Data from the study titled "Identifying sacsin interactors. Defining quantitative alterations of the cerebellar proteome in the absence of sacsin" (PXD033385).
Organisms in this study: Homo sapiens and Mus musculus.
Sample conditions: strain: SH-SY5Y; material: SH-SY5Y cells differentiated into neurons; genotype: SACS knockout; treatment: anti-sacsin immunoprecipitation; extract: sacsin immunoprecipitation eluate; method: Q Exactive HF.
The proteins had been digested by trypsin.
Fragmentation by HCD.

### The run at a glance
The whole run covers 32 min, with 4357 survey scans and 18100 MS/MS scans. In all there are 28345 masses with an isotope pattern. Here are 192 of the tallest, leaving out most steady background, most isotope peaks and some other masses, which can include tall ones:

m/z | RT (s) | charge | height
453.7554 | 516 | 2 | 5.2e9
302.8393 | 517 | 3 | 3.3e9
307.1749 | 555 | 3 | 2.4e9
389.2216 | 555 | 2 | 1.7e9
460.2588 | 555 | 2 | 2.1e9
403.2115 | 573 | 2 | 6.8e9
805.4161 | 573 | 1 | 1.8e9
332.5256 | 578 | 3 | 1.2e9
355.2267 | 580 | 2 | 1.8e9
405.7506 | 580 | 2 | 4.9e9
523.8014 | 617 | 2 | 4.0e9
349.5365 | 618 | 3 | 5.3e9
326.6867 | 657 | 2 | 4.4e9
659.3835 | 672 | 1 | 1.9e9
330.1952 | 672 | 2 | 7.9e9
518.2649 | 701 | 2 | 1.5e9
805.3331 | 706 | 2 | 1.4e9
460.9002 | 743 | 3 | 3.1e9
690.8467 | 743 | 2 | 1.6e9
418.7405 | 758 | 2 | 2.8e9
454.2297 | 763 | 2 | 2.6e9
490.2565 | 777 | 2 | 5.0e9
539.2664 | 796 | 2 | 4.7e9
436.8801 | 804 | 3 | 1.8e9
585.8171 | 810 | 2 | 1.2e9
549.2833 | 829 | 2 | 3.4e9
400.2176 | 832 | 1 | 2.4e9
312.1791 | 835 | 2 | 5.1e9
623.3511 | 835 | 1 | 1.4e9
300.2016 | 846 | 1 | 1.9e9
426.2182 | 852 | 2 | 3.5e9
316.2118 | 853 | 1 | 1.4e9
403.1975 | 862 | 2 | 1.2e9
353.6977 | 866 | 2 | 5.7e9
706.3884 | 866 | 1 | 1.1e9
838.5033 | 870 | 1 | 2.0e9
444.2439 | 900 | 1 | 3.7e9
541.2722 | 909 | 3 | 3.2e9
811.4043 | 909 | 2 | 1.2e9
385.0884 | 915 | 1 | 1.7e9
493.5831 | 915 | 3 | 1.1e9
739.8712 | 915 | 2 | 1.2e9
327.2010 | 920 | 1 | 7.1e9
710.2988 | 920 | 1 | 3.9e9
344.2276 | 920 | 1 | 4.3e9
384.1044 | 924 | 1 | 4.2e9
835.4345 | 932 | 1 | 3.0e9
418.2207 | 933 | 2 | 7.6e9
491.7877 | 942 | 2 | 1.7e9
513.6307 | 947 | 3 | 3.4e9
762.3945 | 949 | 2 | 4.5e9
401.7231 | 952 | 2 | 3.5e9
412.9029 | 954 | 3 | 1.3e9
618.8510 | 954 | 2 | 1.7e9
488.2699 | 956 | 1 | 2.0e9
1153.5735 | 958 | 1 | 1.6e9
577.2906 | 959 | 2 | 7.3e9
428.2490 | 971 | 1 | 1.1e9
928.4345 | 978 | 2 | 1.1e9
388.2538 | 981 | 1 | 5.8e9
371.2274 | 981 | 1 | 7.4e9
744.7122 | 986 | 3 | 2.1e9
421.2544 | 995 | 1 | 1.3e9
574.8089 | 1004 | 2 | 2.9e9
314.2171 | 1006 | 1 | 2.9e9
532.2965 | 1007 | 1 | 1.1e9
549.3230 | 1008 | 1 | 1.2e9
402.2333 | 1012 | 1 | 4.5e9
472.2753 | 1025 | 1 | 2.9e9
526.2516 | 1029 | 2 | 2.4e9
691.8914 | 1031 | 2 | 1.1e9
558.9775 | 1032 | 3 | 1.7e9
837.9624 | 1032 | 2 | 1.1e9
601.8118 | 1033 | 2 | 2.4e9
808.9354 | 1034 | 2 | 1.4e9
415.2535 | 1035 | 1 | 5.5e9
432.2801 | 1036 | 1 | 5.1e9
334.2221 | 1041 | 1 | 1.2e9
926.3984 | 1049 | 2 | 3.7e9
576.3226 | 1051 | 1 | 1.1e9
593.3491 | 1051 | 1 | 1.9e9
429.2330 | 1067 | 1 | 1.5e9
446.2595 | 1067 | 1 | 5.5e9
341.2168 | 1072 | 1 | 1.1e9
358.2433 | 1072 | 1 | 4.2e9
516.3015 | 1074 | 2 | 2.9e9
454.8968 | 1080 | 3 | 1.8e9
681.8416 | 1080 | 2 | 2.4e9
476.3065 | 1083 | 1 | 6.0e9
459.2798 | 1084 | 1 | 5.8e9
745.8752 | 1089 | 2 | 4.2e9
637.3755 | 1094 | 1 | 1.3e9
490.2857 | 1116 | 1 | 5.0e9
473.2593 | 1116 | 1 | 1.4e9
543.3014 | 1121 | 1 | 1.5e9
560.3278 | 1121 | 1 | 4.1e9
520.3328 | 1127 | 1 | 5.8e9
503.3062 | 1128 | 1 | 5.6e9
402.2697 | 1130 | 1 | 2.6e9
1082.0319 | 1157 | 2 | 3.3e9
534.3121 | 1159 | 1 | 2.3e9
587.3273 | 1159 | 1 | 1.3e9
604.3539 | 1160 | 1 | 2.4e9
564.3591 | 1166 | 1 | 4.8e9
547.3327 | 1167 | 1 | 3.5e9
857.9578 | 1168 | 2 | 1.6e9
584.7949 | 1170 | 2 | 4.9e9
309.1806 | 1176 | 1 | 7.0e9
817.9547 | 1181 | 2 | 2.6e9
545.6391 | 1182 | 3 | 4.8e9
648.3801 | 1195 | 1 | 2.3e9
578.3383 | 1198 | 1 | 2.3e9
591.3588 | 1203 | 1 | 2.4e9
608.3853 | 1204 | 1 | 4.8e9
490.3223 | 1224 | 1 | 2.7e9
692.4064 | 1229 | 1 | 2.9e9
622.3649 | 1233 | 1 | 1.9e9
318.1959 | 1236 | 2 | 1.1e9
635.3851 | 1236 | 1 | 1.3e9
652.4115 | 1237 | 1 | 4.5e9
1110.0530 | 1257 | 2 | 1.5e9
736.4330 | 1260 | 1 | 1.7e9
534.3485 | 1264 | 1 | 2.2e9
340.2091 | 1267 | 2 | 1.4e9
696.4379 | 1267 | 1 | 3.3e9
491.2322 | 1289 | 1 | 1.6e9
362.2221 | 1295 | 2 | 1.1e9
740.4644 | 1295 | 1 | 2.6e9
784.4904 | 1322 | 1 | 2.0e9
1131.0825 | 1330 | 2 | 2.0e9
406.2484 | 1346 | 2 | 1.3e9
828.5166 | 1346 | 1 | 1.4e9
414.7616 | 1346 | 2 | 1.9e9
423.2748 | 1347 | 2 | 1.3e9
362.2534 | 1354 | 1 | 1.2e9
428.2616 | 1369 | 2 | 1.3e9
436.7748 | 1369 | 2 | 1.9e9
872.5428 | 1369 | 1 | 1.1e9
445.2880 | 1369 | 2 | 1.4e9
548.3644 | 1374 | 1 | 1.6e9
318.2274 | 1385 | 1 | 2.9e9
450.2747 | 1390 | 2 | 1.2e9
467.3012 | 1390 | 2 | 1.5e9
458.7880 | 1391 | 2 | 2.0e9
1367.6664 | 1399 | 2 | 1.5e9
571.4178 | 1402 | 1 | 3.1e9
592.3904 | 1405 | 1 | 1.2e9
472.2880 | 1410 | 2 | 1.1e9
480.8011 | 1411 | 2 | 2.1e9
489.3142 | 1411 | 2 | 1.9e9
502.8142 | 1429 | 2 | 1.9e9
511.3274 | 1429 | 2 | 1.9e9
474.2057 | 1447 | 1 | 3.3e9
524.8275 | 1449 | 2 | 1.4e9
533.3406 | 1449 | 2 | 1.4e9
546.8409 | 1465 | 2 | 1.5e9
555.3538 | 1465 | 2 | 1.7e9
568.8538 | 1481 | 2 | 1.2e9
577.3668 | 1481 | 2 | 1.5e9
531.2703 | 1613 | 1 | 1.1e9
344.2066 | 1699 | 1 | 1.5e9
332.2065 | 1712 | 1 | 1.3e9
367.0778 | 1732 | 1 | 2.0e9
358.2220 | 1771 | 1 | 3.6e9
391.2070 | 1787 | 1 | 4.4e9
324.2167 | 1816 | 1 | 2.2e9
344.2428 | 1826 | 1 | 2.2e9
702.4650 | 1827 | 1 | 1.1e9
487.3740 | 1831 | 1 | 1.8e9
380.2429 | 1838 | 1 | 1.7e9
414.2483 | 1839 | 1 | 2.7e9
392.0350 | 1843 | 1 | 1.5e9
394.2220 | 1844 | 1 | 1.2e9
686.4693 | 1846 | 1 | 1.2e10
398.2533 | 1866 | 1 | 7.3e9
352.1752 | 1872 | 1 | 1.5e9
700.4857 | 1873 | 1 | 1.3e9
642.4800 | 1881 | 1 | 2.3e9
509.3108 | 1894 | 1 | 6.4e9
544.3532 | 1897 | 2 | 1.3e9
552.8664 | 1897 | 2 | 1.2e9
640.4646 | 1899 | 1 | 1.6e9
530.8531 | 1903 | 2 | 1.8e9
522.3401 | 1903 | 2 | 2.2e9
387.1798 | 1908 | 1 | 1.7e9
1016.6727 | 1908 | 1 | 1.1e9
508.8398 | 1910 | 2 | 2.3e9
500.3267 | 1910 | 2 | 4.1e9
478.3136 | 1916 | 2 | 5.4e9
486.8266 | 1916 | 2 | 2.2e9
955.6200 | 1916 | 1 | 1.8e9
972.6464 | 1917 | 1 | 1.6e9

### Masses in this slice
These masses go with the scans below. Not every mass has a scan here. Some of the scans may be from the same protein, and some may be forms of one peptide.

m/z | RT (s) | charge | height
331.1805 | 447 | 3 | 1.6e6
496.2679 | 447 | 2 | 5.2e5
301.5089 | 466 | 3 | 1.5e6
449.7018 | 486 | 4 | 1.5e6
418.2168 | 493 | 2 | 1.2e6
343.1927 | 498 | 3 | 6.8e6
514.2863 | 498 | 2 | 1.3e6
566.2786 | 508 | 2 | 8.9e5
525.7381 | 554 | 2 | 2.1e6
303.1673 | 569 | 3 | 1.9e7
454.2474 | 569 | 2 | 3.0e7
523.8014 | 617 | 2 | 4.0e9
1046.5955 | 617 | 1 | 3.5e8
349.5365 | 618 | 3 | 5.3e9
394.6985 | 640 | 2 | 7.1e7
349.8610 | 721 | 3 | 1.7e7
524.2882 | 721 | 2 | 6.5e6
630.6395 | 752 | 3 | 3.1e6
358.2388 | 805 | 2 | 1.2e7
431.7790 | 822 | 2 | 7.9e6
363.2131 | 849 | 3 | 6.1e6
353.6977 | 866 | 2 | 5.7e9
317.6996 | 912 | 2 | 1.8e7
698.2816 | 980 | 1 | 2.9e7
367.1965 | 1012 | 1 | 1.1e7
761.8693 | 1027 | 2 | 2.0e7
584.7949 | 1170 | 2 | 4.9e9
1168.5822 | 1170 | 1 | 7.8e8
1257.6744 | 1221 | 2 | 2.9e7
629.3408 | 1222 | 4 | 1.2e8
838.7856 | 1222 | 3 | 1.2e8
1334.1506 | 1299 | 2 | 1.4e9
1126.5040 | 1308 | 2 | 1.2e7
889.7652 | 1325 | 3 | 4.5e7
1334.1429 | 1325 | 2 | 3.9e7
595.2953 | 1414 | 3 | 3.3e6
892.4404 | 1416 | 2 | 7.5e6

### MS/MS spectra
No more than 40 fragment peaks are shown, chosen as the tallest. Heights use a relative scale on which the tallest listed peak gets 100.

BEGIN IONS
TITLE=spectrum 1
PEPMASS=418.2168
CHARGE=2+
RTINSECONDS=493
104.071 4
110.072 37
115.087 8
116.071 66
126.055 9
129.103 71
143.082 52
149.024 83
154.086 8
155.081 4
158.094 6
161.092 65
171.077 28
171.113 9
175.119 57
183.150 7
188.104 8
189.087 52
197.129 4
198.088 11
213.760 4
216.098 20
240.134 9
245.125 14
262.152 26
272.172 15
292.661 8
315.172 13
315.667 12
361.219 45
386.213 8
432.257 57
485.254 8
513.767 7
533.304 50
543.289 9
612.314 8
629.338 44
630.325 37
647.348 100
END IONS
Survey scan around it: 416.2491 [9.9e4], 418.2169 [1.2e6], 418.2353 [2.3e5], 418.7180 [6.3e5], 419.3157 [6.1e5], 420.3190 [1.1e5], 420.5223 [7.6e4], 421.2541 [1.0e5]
Leading candidate: STNTAVSR (0.99)
Protein: Arginine and glutamate-rich protein 1 (ARGLU1, Q9NWB6)
Interpreted peaks: 158.094 [y1-NH3], 161.092 [a2], 171.077 [b2-H2O], 171.113 [int. AV], 175.119 [y1], 188.104 [int. TN-CO], 189.087 [b2], 198.088 [int. TN-H2O], 216.098 [int. TN], 245.125 [y2-NH3], 262.152 [y2], 315.172 [y6-H2O 2+], 315.667 [y6-NH3 2+], 361.219 [y3], 432.257 [y4], 533.304 [y5], 629.338 [y6-H2O], 630.325 [y6-NH3], 647.348 [y6]

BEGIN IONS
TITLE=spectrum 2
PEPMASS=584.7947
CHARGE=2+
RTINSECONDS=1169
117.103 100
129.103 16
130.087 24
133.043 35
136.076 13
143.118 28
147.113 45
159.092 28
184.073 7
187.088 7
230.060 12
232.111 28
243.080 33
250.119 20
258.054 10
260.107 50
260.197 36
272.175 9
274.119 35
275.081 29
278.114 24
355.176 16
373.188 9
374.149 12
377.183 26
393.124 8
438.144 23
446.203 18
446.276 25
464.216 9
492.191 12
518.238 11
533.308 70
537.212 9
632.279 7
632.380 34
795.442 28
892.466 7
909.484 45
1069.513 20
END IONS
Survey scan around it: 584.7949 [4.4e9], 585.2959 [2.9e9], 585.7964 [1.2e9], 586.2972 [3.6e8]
Leading candidate: VC(cam)NYVSWIK (0.99)
Protein: Serine protease 1 (PRSS1, P00760, Bos taurus), a common contaminant
Interpreted peaks: 129.103 [y1-H2O], 130.087 [y1-NH3], 133.043 [imm C(cam)], 136.076 [imm Y], 147.113 [y1], 159.092 [imm W], 232.111 [a2], 250.119 [int. NY-CO], 260.107 [b2], 260.197 [y2], 274.119 [int. SW], 275.081 [int. C(cam)N], 278.114 [int. NY], 355.176 [int. VSW-H2O], 373.188 [int. VSW], 374.149 [b3], 377.183 [int. NYV], 438.144 [int. C(cam)NY], 446.276 [y3], 464.216 [int. NYVS], 533.308 [y4], 537.212 [b4], 632.380 [y5], 795.442 [y6], 909.484 [y7], 1069.513 [y8]

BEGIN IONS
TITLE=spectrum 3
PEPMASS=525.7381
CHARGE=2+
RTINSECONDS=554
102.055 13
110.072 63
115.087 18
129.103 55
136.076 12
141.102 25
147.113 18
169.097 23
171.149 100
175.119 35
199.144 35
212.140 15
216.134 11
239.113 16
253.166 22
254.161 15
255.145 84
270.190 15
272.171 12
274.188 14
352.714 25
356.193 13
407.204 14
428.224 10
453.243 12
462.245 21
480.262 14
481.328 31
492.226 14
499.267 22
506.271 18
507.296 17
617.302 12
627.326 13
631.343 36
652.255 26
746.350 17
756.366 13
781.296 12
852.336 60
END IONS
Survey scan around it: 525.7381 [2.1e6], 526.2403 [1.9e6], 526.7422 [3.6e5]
Leading candidate: VVAEC(cam)GC(cam)QK (0.99)
Protein: Cartilage intermediate layer protein 2 (CILP2, Q8IUL8)
Interpreted peaks: 102.055 [imm E], 129.103 [y1-H2O], 147.113 [y1], 171.149 [a2], 199.144 [b2], 492.226 [y4], 652.255 [y5], 781.296 [y6], 852.336 [y7]

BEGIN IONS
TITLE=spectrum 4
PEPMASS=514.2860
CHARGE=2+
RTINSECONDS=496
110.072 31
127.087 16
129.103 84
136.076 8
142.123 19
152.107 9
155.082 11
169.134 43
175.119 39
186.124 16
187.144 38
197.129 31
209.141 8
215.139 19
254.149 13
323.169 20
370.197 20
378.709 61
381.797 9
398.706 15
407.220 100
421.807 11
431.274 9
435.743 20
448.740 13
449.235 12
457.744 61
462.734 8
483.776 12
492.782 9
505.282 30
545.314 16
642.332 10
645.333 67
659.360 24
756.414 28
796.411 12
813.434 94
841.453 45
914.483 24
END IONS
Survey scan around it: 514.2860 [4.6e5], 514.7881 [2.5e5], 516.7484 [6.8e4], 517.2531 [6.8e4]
Leading candidate: LTGPNNQKR (0.99)
Protein: Secretogranin-2 (SCG2, P13521)
Interpreted peaks: 127.087 [int. GP-CO], 155.082 [int. GP], 175.119 [y1], 187.144 [a2], 197.129 [b2-H2O], 215.139 [b2], 254.149 [b3-H2O], 370.197 [y6-NH3 2+], 378.709 [y6 2+], 398.706 [y7-NH3 2+], 407.220 [y7 2+], 431.274 [y3], 448.740 [y8-H2O 2+], 449.235 [y8-NH3 2+], 457.744 [y8 2+], 505.282 [parent-H2O 2+], 545.314 [y4], 642.332 [y5-NH3], 659.360 [y5], 756.414 [y6], 796.411 [y7-NH3], 813.434 [y7], 914.483 [y8]

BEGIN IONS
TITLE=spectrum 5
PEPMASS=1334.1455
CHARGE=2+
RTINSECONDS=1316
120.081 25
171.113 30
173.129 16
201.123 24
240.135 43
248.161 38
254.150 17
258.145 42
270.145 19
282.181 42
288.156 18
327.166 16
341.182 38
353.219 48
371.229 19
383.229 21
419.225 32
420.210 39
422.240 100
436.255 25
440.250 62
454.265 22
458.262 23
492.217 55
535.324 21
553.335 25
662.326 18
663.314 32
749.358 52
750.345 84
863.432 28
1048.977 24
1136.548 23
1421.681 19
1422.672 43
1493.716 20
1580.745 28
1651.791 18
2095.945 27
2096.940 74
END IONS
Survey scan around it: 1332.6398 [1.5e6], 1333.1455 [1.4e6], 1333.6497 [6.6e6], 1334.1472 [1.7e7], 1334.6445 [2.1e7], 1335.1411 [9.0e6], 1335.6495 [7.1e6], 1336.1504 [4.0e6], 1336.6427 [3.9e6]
Leading candidate: VASISLPTSC(cam)ASAGTQC(cam)LISGWGN(deam)TK (0.98)
Protein: Serine protease 1 (PRSS1, P00760, Bos taurus), a common contaminant
Interpreted peaks: 171.113 [b2], 173.129 [int. SI-CO], 201.123 [int. SI], 240.135 [b3-H2O], 248.161 [y2], 258.145 [b3], 270.145 [int. SIS-H2O], 288.156 [int. SIS], 353.219 [b4-H2O], 371.229 [b4], 420.210 [y4], 440.250 [b5-H2O], 458.262 [b5], 553.335 [b6-H2O], 663.314 [y6], 750.345 [y7], 863.432 [y8], 1048.977 [y20 2+], 1136.548 [y10], 1422.672 [y13], 1493.716 [y14], 1580.745 [y15], 1651.791 [y16], 2096.940 [y20]

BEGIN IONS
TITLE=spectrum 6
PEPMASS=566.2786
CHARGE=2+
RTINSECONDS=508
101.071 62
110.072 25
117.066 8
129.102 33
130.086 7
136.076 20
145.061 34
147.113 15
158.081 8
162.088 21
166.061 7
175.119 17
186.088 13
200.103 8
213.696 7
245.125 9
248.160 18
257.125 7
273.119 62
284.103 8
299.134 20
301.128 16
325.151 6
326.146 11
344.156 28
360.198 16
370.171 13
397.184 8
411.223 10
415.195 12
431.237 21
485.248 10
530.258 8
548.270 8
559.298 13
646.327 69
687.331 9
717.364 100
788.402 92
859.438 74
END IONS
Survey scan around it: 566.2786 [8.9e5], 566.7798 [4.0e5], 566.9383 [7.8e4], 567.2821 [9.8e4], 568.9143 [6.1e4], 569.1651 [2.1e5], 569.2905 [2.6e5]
Leading candidate: SGQAAASQAGGAR (0.99)
Protein: Chondroitin sulfate synthase 1 (CHSY1, Q86X52)
Interpreted peaks: 101.071 [imm Q], 117.066 [a2], 145.061 [b2], 175.119 [y1], 186.088 [int. GQ], 200.103 [int. QA], 245.125 [a3], 257.125 [int. GQA], 273.119 [b3], 326.146 [b4-H2O], 344.156 [b4], 360.198 [y4], 397.184 [b5-H2O], 415.195 [b5], 431.237 [y5], 485.248 [y11-H2O 2+], 559.298 [y6], 646.327 [y7], 717.364 [y8], 788.402 [y9], 859.438 [y10]

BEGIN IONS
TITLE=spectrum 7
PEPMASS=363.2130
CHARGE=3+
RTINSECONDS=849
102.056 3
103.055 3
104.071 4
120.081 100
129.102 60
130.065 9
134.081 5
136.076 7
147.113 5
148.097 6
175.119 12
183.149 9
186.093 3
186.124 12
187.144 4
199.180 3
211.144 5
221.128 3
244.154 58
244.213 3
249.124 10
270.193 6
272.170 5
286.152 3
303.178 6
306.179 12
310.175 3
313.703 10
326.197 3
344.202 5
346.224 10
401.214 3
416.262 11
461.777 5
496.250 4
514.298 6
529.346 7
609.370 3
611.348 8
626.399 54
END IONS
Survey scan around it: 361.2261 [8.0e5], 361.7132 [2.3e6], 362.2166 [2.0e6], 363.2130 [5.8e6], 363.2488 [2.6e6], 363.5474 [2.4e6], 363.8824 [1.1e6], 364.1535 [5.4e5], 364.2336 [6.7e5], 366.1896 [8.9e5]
Leading candidate: FEGKPLLQR (0.99)
Protein: BolA-like protein 2 (BOLA2, Q9H3K6)
Interpreted peaks: 102.056 [imm E], 120.081 [imm F], 175.119 [y1], 183.149 [int. PL-CO], 186.124 [int. GK], 211.144 [int. PL], 249.124 [a2], 286.152 [y2-NH3], 303.178 [y2], 313.703 [y5 2+], 416.262 [y3], 461.777 [y8-H2O 2+], 529.346 [y4], 609.370 [y5-NH3], 626.399 [y5]

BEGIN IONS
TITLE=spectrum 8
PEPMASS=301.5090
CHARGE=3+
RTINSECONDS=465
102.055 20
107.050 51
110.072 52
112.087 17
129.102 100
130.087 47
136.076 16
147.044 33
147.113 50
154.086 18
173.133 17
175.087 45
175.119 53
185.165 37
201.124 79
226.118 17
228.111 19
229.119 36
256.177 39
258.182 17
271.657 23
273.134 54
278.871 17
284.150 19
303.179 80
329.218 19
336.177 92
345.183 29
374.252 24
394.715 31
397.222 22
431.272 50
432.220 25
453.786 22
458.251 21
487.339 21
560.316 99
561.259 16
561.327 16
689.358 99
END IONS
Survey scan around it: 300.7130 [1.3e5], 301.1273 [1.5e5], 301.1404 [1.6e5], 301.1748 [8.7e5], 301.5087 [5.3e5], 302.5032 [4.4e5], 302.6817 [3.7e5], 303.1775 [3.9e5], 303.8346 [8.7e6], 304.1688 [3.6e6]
Leading candidate: IVEEQRK with an M+1 precursor (0.99)
Protein: Arginine and glutamate-rich protein 1 (ARGLU1, Q9NWB6) (or a close relative)
Interpreted peaks: 102.055 [imm E], 112.087 [imm R-NH3], 129.102 [y1-H2O], 130.087 [y1-NH3], 147.113 [y1], 185.165 [a2], 271.657 [y4-H2O 2+], 336.177 [y5-H2O 2+], 345.183 [y5 2+], 394.715 [y6 2+], 431.272 [y3], 560.316 [y4], 689.358 [y5]

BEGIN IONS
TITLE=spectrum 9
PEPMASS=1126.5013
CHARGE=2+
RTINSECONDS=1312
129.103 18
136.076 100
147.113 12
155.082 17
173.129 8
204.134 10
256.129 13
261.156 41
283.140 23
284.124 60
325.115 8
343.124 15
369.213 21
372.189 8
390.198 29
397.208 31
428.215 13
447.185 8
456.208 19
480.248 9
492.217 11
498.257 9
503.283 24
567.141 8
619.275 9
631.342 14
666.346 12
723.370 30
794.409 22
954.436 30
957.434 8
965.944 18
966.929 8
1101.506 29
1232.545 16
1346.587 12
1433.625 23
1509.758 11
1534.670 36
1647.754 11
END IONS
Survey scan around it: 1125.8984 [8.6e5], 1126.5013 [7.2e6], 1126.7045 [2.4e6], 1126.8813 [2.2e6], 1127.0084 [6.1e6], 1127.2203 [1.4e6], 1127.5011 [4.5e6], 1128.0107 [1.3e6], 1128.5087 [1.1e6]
Leading candidate: SAYPGQ(deam)ITSNMFC(cam)AGYLEGGK (0.95)
Protein: Serine protease 1 (PRSS1, P00760, Bos taurus), a common contaminant
Interpreted peaks: 129.103 [y1-H2O], 136.076 [imm Y], 147.113 [y1], 155.082 [int. PG], 204.134 [y2], 261.156 [y3], 284.124 [int. PGQ(deam)], 372.189 [y4-H2O], 390.198 [y4], 397.208 [int. PGQ(deam)I], 447.185 [int. YPGQ(deam)], 498.257 [int. PGQ(deam)IT], 503.283 [y5], 666.346 [y6], 723.370 [y7], 794.409 [y8], 954.436 [y9], 957.434 [y18-NH3 2+], 965.944 [y18 2+], 1101.506 [y10], 1232.545 [y11], 1346.587 [y12], 1433.625 [y13], 1534.670 [y14], 1647.754 [y15]

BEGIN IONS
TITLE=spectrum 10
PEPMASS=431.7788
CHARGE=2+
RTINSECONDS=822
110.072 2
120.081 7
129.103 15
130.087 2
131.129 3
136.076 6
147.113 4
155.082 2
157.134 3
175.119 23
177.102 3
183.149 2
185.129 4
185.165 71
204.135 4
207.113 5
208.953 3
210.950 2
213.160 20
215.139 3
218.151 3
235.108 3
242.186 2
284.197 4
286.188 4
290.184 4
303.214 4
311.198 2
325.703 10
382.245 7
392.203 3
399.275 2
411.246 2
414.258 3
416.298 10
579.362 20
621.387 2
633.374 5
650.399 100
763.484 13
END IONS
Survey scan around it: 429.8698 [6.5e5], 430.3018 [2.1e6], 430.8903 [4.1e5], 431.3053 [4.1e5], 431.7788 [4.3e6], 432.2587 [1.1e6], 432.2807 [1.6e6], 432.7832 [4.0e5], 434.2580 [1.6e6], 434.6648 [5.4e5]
Leading candidate: VIAYLKR (0.99)
Protein: Secretogranin-2 (SCG2, P13521)
Interpreted peaks: 136.076 [imm Y], 157.134 [int. IA-CO], 175.119 [y1], 185.129 [int. IA], 185.165 [a2], 207.113 [int. AY-CO], 213.160 [b2], 235.108 [int. AY], 242.186 [int. LK], 284.197 [b3], 286.188 [y2-NH3], 290.184 [y4 2+], 303.214 [y2], 325.703 [y5 2+], 382.245 [y6 2+], 399.275 [y3-NH3], 416.298 [y3], 579.362 [y4], 633.374 [y5-NH3], 650.399 [y5], 763.484 [y6]

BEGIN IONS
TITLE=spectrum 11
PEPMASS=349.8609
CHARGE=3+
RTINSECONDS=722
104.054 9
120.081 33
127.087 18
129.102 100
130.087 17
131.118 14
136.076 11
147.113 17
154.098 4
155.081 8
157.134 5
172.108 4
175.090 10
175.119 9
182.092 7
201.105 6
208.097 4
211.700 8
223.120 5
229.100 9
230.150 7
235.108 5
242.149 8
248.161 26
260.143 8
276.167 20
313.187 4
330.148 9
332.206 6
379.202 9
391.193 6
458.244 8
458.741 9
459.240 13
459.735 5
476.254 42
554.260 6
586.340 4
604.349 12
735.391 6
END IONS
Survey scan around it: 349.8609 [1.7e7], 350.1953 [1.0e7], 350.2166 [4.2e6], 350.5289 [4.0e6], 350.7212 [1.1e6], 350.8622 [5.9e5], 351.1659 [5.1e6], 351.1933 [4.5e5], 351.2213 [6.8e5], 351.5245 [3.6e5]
Leading candidate: IQAMKPMTK (0.99)
Protein: ADP-ribosylation factor-like protein 6-interacting protein 4 (ARL6IP4, Q66PJ3)
Interpreted peaks: 104.054 [imm M], 129.102 [y1-H2O], 130.087 [y1-NH3], 147.113 [y1], 230.150 [y2-H2O], 242.149 [b2], 248.161 [y2], 313.187 [b3], 330.148 [int. PMT], 379.202 [y3], 458.244 [y4-H2O], 458.741 [y8-H2O 2+], 459.240 [int. QAMK], 476.254 [y4], 586.340 [y5-H2O], 604.349 [y5], 735.391 [y6]

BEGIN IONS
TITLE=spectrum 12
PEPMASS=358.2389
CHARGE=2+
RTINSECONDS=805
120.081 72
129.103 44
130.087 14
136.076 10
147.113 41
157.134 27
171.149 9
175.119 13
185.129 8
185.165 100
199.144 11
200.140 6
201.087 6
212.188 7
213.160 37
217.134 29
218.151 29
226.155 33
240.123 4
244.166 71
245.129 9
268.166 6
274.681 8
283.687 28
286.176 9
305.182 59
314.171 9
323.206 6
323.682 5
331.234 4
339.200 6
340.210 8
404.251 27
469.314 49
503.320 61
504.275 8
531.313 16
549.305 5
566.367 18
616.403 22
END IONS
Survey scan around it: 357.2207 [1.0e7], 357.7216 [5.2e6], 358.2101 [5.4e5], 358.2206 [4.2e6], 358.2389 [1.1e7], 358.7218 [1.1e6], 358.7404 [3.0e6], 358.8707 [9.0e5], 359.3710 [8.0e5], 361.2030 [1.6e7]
Leading candidate: VLVVSAK (0.98)
Protein: BolA-like protein 2 (BOLA2, Q9H3K6)
Interpreted peaks: 129.103 [y1-H2O], 130.087 [y1-NH3], 147.113 [y1], 171.149 [int. VV-CO], 185.165 [a2], 199.144 [int. VV], 200.140 [y2-H2O], 213.160 [b2], 218.151 [y2], 268.166 [int. VVS-H2O], 286.176 [int. VVS], 305.182 [y3], 404.251 [y4], 503.320 [y5], 616.403 [y6]

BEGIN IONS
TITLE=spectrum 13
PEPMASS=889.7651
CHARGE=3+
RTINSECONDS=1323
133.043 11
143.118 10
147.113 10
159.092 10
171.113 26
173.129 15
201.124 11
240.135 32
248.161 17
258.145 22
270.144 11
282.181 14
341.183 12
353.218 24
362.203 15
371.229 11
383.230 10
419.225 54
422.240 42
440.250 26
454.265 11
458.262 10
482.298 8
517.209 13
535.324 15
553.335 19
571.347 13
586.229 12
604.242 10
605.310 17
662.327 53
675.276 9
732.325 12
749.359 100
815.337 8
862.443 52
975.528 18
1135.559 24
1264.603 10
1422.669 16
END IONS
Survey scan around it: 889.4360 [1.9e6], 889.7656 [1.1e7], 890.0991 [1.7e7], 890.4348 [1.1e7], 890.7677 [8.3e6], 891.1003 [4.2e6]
Same neutral mass as scan 5, at another charge and at about the same time. A modification may sit on another residue here, which would move the fragments between the two sites. The peaks in common include scan 5's b2, b3, b4, b5, y2 and y13.
Leading candidate: VASISLPTSC(cam)ASAGTQ(deam)C(cam)LISGWGNTK (0.98)
Protein: Serine protease 1 (PRSS1, P00760, Bos taurus), a common contaminant
Interpreted peaks: 133.043 [imm C(cam)], 143.118 [a2], 147.113 [y1], 159.092 [imm W], 171.113 [b2], 173.129 [int. SI-CO], 201.124 [int. SI], 240.135 [b3-H2O], 248.161 [y2], 258.145 [b3], 353.218 [b4-H2O], 362.203 [y3], 371.229 [b4], 419.225 [y4], 440.250 [b5-H2O], 458.262 [b5], 517.209 [int. PTSC(cam)A], 553.335 [b6-H2O], 571.347 [b6], 604.242 [int. PTSC(cam)AS], 605.310 [y5], 662.327 [y6], 749.359 [y7], 862.443 [y8], 975.528 [y9], 1135.559 [y10], 1264.603 [y11], 1422.669 [y13]

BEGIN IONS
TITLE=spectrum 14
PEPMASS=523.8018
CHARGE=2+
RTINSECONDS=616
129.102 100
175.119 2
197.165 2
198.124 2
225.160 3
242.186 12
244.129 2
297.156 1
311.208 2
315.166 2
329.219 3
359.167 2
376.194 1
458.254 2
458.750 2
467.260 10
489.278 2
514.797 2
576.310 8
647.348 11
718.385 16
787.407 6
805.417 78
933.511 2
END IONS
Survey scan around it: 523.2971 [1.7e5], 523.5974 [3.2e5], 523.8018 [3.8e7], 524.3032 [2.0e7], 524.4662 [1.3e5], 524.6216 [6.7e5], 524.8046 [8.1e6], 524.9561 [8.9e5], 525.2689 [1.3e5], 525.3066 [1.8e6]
Leading candidate: LKSAASLNSR (0.99)
Protein: Serine protease 1 (PRSS1, P00760, Bos taurus), a common contaminant
Interpreted peaks: 175.119 [y1], 225.160 [b2-NH3], 242.186 [b2], 297.156 [int. SLN-H2O], 311.208 [b3-H2O], 315.166 [int. SLN], 329.219 [b3], 359.167 [y3-NH3], 376.194 [y3], 458.254 [y9-H2O 2+], 458.750 [y9-NH3 2+], 467.260 [y9 2+], 489.278 [y4], 514.797 [parent-H2O 2+], 576.310 [y5], 647.348 [y6], 718.385 [y7], 787.407 [y8-H2O], 805.417 [y8], 933.511 [y9]

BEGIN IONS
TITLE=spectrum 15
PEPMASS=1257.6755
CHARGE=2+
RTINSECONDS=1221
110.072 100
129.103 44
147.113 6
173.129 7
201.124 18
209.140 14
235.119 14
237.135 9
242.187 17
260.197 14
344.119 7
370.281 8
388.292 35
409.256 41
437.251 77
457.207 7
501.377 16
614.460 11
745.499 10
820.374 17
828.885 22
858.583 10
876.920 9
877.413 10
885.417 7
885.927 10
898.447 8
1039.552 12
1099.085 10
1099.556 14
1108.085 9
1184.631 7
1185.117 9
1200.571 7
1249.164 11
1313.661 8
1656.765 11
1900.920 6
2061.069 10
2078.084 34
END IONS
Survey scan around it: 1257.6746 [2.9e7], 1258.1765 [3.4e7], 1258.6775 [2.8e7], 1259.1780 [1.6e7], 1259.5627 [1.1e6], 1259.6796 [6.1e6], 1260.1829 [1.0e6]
Leading candidate: SIVHPSYNSNTLNNDIMLIKLK (0.99)
Protein: Serine protease 1 (PRSS1, P00760, Bos taurus), a common contaminant
Interpreted peaks: 110.072 [imm H], 129.103 [y1-H2O], 147.113 [y1], 173.129 [a2], 201.124 [b2], 209.140 [int. VH-CO], 235.119 [int. HP], 237.135 [int. VH], 242.187 [y2-H2O], 260.197 [y2], 344.119 [int. NND], 370.281 [y3-H2O], 388.292 [y3], 409.256 [a4], 437.251 [b4], 457.207 [int. LNND], 501.377 [y4], 614.460 [y5], 745.499 [y6], 820.374 [b15-NH3 2+], 828.885 [b15 2+], 858.583 [y7], 876.920 [b16-NH3 2+], 885.417 [b16 2+], 885.927 [b16 2+ 13C], 898.447 [b8], 1039.552 [y18 2+], 1099.085 [y19-H2O 2+], 1099.556 [y19-NH3 2+], 1108.085 [y19 2+], 1184.631 [b21 2+], 1200.571 [b11], 1249.164 [parent-NH3 2+], 1313.661 [b12], 1656.765 [b15], 2061.069 [y18-NH3], 2078.084 [y18]

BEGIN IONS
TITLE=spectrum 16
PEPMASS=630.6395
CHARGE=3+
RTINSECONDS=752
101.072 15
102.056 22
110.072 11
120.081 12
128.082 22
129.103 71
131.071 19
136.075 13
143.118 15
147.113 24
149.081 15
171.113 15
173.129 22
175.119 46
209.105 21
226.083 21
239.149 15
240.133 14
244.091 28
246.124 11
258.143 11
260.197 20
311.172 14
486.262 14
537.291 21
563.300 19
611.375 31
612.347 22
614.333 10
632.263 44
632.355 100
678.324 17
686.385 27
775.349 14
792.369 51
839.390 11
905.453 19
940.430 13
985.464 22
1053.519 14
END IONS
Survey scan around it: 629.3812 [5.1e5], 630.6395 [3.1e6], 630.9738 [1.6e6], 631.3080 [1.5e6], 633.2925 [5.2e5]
Leading candidate: ENIEKNEQINDEMKR (0.90)
Protein: Secretogranin-2 (SCG2, P13521)
Interpreted peaks: 101.072 [imm Q], 102.056 [a1], 175.119 [y1], 226.083 [b2-H2O], 244.091 [b2], 563.300 [y4], 678.324 [y5], 775.349 [y6-NH3], 792.369 [y6], 839.390 [b7-H2O], 905.453 [y7], 985.464 [b8]

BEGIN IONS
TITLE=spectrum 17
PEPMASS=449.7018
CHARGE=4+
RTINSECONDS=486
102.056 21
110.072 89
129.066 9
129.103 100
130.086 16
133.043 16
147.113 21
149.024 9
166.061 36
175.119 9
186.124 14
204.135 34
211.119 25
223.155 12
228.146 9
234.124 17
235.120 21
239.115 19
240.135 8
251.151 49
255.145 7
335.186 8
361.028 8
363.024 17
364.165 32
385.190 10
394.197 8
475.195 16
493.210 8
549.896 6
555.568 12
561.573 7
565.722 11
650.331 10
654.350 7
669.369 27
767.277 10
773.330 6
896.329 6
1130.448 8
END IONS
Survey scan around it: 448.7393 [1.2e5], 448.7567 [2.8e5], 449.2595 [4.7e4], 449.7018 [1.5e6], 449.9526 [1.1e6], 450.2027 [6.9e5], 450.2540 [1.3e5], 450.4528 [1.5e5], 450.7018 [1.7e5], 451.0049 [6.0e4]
Leading candidate: IHTGEKPHEC(cam)NEC(cam)GK (0.99)
Protein: Zinc finger protein with KRAB and SCAN domains 1 (ZKSCAN1, P17029)
Interpreted peaks: 102.056 [imm E], 110.072 [imm H], 129.103 [y1-H2O], 130.086 [y1-NH3], 133.043 [imm C(cam)], 147.113 [y1], 186.124 [y2-H2O], 204.135 [y2], 211.119 [int. HT-CO], 223.155 [a2], 235.120 [int. PH], 239.115 [int. HT], 251.151 [b2], 255.145 [b7 3+], 364.165 [y3], 475.195 [y4-H2O], 493.210 [y4], 561.573 [y14 3+], 565.722 [y9 2+], 767.277 [y6], 773.330 [y13 2+], 896.329 [y7], 1130.448 [y9]

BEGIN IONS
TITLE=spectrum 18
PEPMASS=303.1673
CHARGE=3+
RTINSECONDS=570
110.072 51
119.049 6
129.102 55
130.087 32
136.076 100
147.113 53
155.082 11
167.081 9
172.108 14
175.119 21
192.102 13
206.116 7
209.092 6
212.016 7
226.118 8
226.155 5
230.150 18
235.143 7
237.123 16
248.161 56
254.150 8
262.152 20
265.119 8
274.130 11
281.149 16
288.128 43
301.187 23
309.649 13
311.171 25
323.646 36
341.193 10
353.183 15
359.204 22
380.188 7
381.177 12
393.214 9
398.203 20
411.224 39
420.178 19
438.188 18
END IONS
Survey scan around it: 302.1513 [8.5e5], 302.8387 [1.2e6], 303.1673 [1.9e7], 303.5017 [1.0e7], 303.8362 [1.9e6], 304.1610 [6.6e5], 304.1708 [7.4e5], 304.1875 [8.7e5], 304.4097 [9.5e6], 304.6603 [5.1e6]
Leading candidate: N(deam)KPGVYTK (0.90)
Protein: Serine protease 1 (PRSS1, P00760, Bos taurus) (or a close relative), a common contaminant
Interpreted peaks: 129.102 [y1-H2O], 130.087 [y1-NH3], 136.076 [imm Y], 147.113 [y1], 155.082 [int. PG], 206.116 [y3 2+], 226.118 [b2-H2O], 226.155 [int. KP], 230.150 [y2-H2O], 237.123 [int. YT-CO], 248.161 [y2], 254.150 [int. PGV], 265.119 [int. YT], 380.188 [b4-H2O], 381.177 [b4-NH3], 393.214 [y3-H2O], 398.203 [b4], 411.224 [y3]

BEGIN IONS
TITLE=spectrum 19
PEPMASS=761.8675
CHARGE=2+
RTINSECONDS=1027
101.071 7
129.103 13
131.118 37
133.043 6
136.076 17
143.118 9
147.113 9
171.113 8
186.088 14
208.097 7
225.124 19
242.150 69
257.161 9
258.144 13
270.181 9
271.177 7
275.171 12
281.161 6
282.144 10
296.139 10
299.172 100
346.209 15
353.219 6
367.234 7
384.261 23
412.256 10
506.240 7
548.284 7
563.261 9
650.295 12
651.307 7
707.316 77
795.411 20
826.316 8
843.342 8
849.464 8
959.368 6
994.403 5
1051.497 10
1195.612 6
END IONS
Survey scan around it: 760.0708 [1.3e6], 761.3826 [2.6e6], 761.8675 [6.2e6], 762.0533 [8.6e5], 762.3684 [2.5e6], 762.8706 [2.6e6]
Leading candidate: LQGIVSW(diox)GSGC(cam)AQK (0.85)
Protein: Serine protease 1 (PRSS1, P00760, Bos taurus), a common contaminant
Interpreted peaks: 101.071 [imm Q], 129.103 [y1-H2O], 133.043 [imm C(cam)], 143.118 [int. GI-CO], 147.113 [y1], 171.113 [int. GI], 186.088 [int. QG], 225.124 [b2-NH3], 242.150 [b2], 257.161 [y2-H2O], 258.144 [y2-NH3], 270.181 [int. GIV], 271.177 [a3], 275.171 [y2], 281.161 [b3-H2O], 282.144 [b3-NH3], 299.172 [b3], 346.209 [y3], 384.261 [a4], 412.256 [b4], 506.240 [y4], 563.261 [y5], 650.295 [y6], 707.316 [y7], 994.403 [y9-H2O]

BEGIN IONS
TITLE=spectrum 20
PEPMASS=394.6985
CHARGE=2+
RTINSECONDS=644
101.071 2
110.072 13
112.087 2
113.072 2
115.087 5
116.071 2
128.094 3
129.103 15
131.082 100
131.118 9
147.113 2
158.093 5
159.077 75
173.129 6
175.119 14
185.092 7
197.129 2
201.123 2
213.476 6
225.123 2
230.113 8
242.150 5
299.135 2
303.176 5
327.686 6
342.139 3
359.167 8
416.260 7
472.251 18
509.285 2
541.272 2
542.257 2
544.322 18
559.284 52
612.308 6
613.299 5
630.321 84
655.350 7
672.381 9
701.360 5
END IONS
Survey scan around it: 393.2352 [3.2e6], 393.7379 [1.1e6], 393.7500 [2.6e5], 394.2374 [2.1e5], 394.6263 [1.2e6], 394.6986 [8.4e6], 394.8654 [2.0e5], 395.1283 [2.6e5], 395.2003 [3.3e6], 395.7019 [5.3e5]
Leading candidate: SAASLN(-nh3)SR (0.75)
Protein: Serine protease 1 (PRSS1, P00760, Bos taurus), a common contaminant, if the peptide is right
Interpreted peaks: 112.087 [imm R-NH3], 131.082 [a2], 158.093 [y1-NH3], 159.077 [b2], 173.129 [int. SL-CO], 175.119 [y1], 201.123 [int. SL], 230.113 [b3], 299.135 [b4-H2O], 342.139 [y3-NH3], 359.167 [y3], 472.251 [y4], 541.272 [y5-H2O], 542.257 [y5-NH3], 559.284 [y5], 612.308 [y6-H2O], 613.299 [y6-NH3], 630.321 [y6], 701.360 [y7]

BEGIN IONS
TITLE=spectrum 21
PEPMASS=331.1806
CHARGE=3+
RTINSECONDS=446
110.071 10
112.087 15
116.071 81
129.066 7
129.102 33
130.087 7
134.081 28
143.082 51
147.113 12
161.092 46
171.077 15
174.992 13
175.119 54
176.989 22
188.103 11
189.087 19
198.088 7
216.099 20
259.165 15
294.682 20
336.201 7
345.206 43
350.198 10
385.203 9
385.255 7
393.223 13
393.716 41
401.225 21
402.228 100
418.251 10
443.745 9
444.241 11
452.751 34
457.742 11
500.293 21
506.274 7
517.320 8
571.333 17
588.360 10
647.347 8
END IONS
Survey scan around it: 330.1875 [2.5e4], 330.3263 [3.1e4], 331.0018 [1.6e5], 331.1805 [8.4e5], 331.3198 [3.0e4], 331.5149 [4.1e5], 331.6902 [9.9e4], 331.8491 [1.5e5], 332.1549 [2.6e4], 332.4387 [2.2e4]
Relative to scan 1, this peptide measures about 156.10 Da heavier. Recurring here: scan 1's b2 and y1. Shifted by that mass: that scan's y2 to 418.251 (y3 here), y3 to 517.320 (y4 here), y4 to 588.360 (y5 here).
Leading candidate: STNTAVSRR (0.99)
Protein: Arginine and glutamate-rich protein 1 (ARGLU1, Q9NWB6)
Interpreted peaks: 112.087 [imm R-NH3], 161.092 [a2], 171.077 [b2-H2O], 175.119 [y1], 188.103 [int. TN-CO], 189.087 [b2], 198.088 [int. TN-H2O], 216.099 [int. TN], 259.165 [y4 2+], 294.682 [y5 2+], 336.201 [y6-H2O 2+], 345.206 [y6 2+], 393.223 [y7-H2O 2+], 393.716 [y7-NH3 2+], 401.225 [y3-NH3], 402.228 [y7 2+], 418.251 [y3], 443.745 [y8-H2O 2+], 444.241 [y8-NH3 2+], 452.751 [y8 2+], 500.293 [y4-NH3], 517.320 [y4], 571.333 [y5-NH3], 588.360 [y5]

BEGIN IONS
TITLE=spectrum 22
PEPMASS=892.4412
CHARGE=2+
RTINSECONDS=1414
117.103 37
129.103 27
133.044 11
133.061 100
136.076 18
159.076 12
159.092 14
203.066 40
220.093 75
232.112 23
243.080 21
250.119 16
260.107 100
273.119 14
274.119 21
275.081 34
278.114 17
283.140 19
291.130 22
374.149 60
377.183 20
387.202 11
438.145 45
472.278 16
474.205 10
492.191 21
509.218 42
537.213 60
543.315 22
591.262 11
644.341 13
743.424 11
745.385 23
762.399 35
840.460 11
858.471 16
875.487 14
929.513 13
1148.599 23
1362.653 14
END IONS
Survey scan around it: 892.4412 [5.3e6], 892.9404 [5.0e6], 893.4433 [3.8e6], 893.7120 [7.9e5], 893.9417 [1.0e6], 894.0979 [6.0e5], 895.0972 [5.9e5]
Compared with scan 2, the neutral mass is about 615.29 Da heavier. Recurring here: scan 2's b2, b3 and b4. Moved by the same mass: that scan's y1 to 762.399 (y7 here), y2 to 875.487 (y8 here), y4 to 1148.599 (y10 here).
Leading candidate: VC(cam)NYVSWIKQ(deam)TIASN (0.95)
Protein: Serine protease 1 (PRSS1, P00760, Bos taurus), a common contaminant
Interpreted peaks: 133.044 [imm C(cam)], 133.061 [y1], 136.076 [imm Y], 159.076 [int. AS], 159.092 [imm W], 203.066 [y2-NH3], 220.093 [y2], 232.112 [a2], 250.119 [int. NY-CO], 260.107 [b2], 273.119 [y3-H2O], 274.119 [int. SW], 275.081 [int. C(cam)N], 278.114 [int. NY], 291.130 [y3], 374.149 [b3], 377.183 [int. NYV], 387.202 [int. SWI], 438.145 [int. C(cam)NY], 472.278 [int. IKQ(deam)T], 509.218 [a4], 537.213 [b4], 762.399 [y7], 875.487 [y8], 1148.599 [y10], 1362.653 [b11-H2O]

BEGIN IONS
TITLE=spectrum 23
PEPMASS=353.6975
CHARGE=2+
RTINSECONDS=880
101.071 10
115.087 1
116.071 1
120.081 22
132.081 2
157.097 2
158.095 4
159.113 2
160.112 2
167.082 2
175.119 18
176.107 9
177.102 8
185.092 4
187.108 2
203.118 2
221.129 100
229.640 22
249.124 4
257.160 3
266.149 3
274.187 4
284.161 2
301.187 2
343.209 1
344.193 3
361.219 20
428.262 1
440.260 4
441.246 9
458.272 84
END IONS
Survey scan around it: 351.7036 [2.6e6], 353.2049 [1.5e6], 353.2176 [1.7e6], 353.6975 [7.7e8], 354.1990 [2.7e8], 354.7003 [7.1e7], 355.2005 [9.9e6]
Leading candidate: no confident match

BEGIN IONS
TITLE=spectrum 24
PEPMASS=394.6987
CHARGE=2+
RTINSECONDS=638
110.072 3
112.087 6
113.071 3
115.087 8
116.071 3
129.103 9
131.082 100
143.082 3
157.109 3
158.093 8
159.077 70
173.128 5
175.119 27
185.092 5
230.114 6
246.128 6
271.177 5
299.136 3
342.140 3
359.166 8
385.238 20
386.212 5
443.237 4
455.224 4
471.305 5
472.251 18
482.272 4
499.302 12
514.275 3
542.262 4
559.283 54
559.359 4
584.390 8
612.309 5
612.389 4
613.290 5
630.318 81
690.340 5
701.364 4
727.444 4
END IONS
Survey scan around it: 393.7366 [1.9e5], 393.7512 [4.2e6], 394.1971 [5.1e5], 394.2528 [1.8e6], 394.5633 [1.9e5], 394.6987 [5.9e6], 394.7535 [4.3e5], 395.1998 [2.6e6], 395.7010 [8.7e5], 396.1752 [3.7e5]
Leading candidate: SAASLN(-nh3)SR (0.75)
Protein: Serine protease 1 (PRSS1, P00760, Bos taurus), a common contaminant, if the peptide is right
Interpreted peaks: 112.087 [imm R-NH3], 115.087 [int. AA-CO], 131.082 [a2], 143.082 [int. AA], 157.109 [y1-H2O], 158.093 [y1-NH3], 159.077 [b2], 175.119 [y1], 230.114 [b3], 299.136 [b4-H2O], 342.140 [y3-NH3], 359.166 [y3], 455.224 [y4-NH3], 472.251 [y4], 542.262 [y5-NH3], 559.283 [y5], 612.309 [y6-H2O], 613.290 [y6-NH3], 630.318 [y6], 701.364 [y7]

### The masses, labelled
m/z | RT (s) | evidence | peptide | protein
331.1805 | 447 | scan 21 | STNTAVSRR | ARGLU1
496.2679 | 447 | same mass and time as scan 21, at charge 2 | STNTAVSRR | ARGLU1
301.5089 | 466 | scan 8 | IVEEQRK with an M+1 precursor | ARGLU1 (or a close relative)
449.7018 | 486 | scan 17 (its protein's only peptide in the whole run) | IHTGEKPHEC(cam)NEC(cam)GK | ZKSCAN1 (rests on one peptide)
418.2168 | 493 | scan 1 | STNTAVSR | ARGLU1
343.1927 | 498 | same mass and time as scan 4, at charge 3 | LTGPNNQKR | SCG2
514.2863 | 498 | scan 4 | LTGPNNQKR | SCG2
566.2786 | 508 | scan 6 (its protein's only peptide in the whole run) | SGQAAASQAGGAR | CHSY1 (rests on one peptide)
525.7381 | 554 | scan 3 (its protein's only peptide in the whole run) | VVAEC(cam)GC(cam)QK | CILP2 (rests on one peptide)
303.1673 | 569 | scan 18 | N(deam)KPGVYTK | PRSS1 of Bos taurus (or a close relative), a contaminant
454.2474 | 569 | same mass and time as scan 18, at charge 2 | N(deam)KPGVYTK | PRSS1 of Bos taurus (or a close relative), a contaminant
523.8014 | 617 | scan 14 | LKSAASLNSR | PRSS1 of Bos taurus, a contaminant
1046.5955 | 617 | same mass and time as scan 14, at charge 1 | LKSAASLNSR | PRSS1 of Bos taurus, a contaminant
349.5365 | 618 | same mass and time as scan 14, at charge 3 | LKSAASLNSR | PRSS1 of Bos taurus, a contaminant
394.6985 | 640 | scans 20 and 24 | SAASLN(-nh3)SR (uncertain) | PRSS1 of Bos taurus, a contaminant, if the peptide is right
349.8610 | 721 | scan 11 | IQAMKPMTK | ARL6IP4
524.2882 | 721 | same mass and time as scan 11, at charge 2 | IQAMKPMTK | ARL6IP4
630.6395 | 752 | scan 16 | ENIEKNEQINDEMKR | SCG2
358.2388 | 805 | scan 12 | VLVVSAK | BOLA2
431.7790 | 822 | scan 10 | VIAYLKR | SCG2
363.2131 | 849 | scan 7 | FEGKPLLQR | BOLA2
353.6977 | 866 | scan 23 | unassigned | -
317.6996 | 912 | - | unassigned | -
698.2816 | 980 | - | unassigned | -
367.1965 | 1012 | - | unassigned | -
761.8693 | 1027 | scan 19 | LQGIVSW(diox)GSGC(cam)AQK | PRSS1 of Bos taurus, a contaminant
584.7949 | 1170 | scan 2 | VC(cam)NYVSWIK | PRSS1 of Bos taurus, a contaminant
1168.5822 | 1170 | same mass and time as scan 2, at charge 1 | VC(cam)NYVSWIK | PRSS1 of Bos taurus, a contaminant
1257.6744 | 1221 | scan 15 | SIVHPSYNSNTLNNDIMLIKLK | PRSS1 of Bos taurus, a contaminant
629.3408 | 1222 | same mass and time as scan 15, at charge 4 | SIVHPSYNSNTLNNDIMLIKLK | PRSS1 of Bos taurus, a contaminant
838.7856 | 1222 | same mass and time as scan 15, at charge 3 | SIVHPSYNSNTLNNDIMLIKLK | PRSS1 of Bos taurus, a contaminant
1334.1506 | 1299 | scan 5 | VASISLPTSC(cam)ASAGTQC(cam)LISGWGN(deam)TK | PRSS1 of Bos taurus, a contaminant
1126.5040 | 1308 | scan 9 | SAYPGQ(deam)ITSNMFC(cam)AGYLEGGK | PRSS1 of Bos taurus, a contaminant
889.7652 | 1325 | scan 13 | VASISLPTSC(cam)ASAGTQ(deam)C(cam)LISGWGNTK | PRSS1 of Bos taurus, a contaminant
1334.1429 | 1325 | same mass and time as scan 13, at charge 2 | VASISLPTSC(cam)ASAGTQ(deam)C(cam)LISGWGNTK | PRSS1 of Bos taurus, a contaminant
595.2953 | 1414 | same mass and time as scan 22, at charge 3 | VC(cam)NYVSWIKQ(deam)TIASN | PRSS1 of Bos taurus, a contaminant
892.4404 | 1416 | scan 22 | VC(cam)NYVSWIKQ(deam)TIASN | PRSS1 of Bos taurus, a contaminant

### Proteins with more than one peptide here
- Scans 1, 8 and 21: 3 peptides of Arginine and glutamate-rich protein 1 (ARGLU1, Q9NWB6). These scans cover residues 60-68 and 226-232 of its 273 residues. 1 of the peptides could also come from a close relative.
- Scans 2, 5, 9, 13, 14, 15, 18, 19 and 22: 8 peptides of Serine protease 1 (PRSS1, P00760, Bos taurus), a common contaminant. These scans cover residues 93-148, 173-193 and 210-246 of its 246 residues. 1 of the peptides could also come from a close relative. Scans 20 and 24 may belong here too.
- Scans 4, 10 and 16: 3 peptides of Secretogranin-2 (SCG2, P13521). These scans cover residues 208-216, 270-284 and 310-316 of its 617 residues.
- Scans 7 and 12: 2 peptides of BolA-like protein 2 (BOLA2, Q9H3K6). These scans cover residues 37-52 of its 86 residues.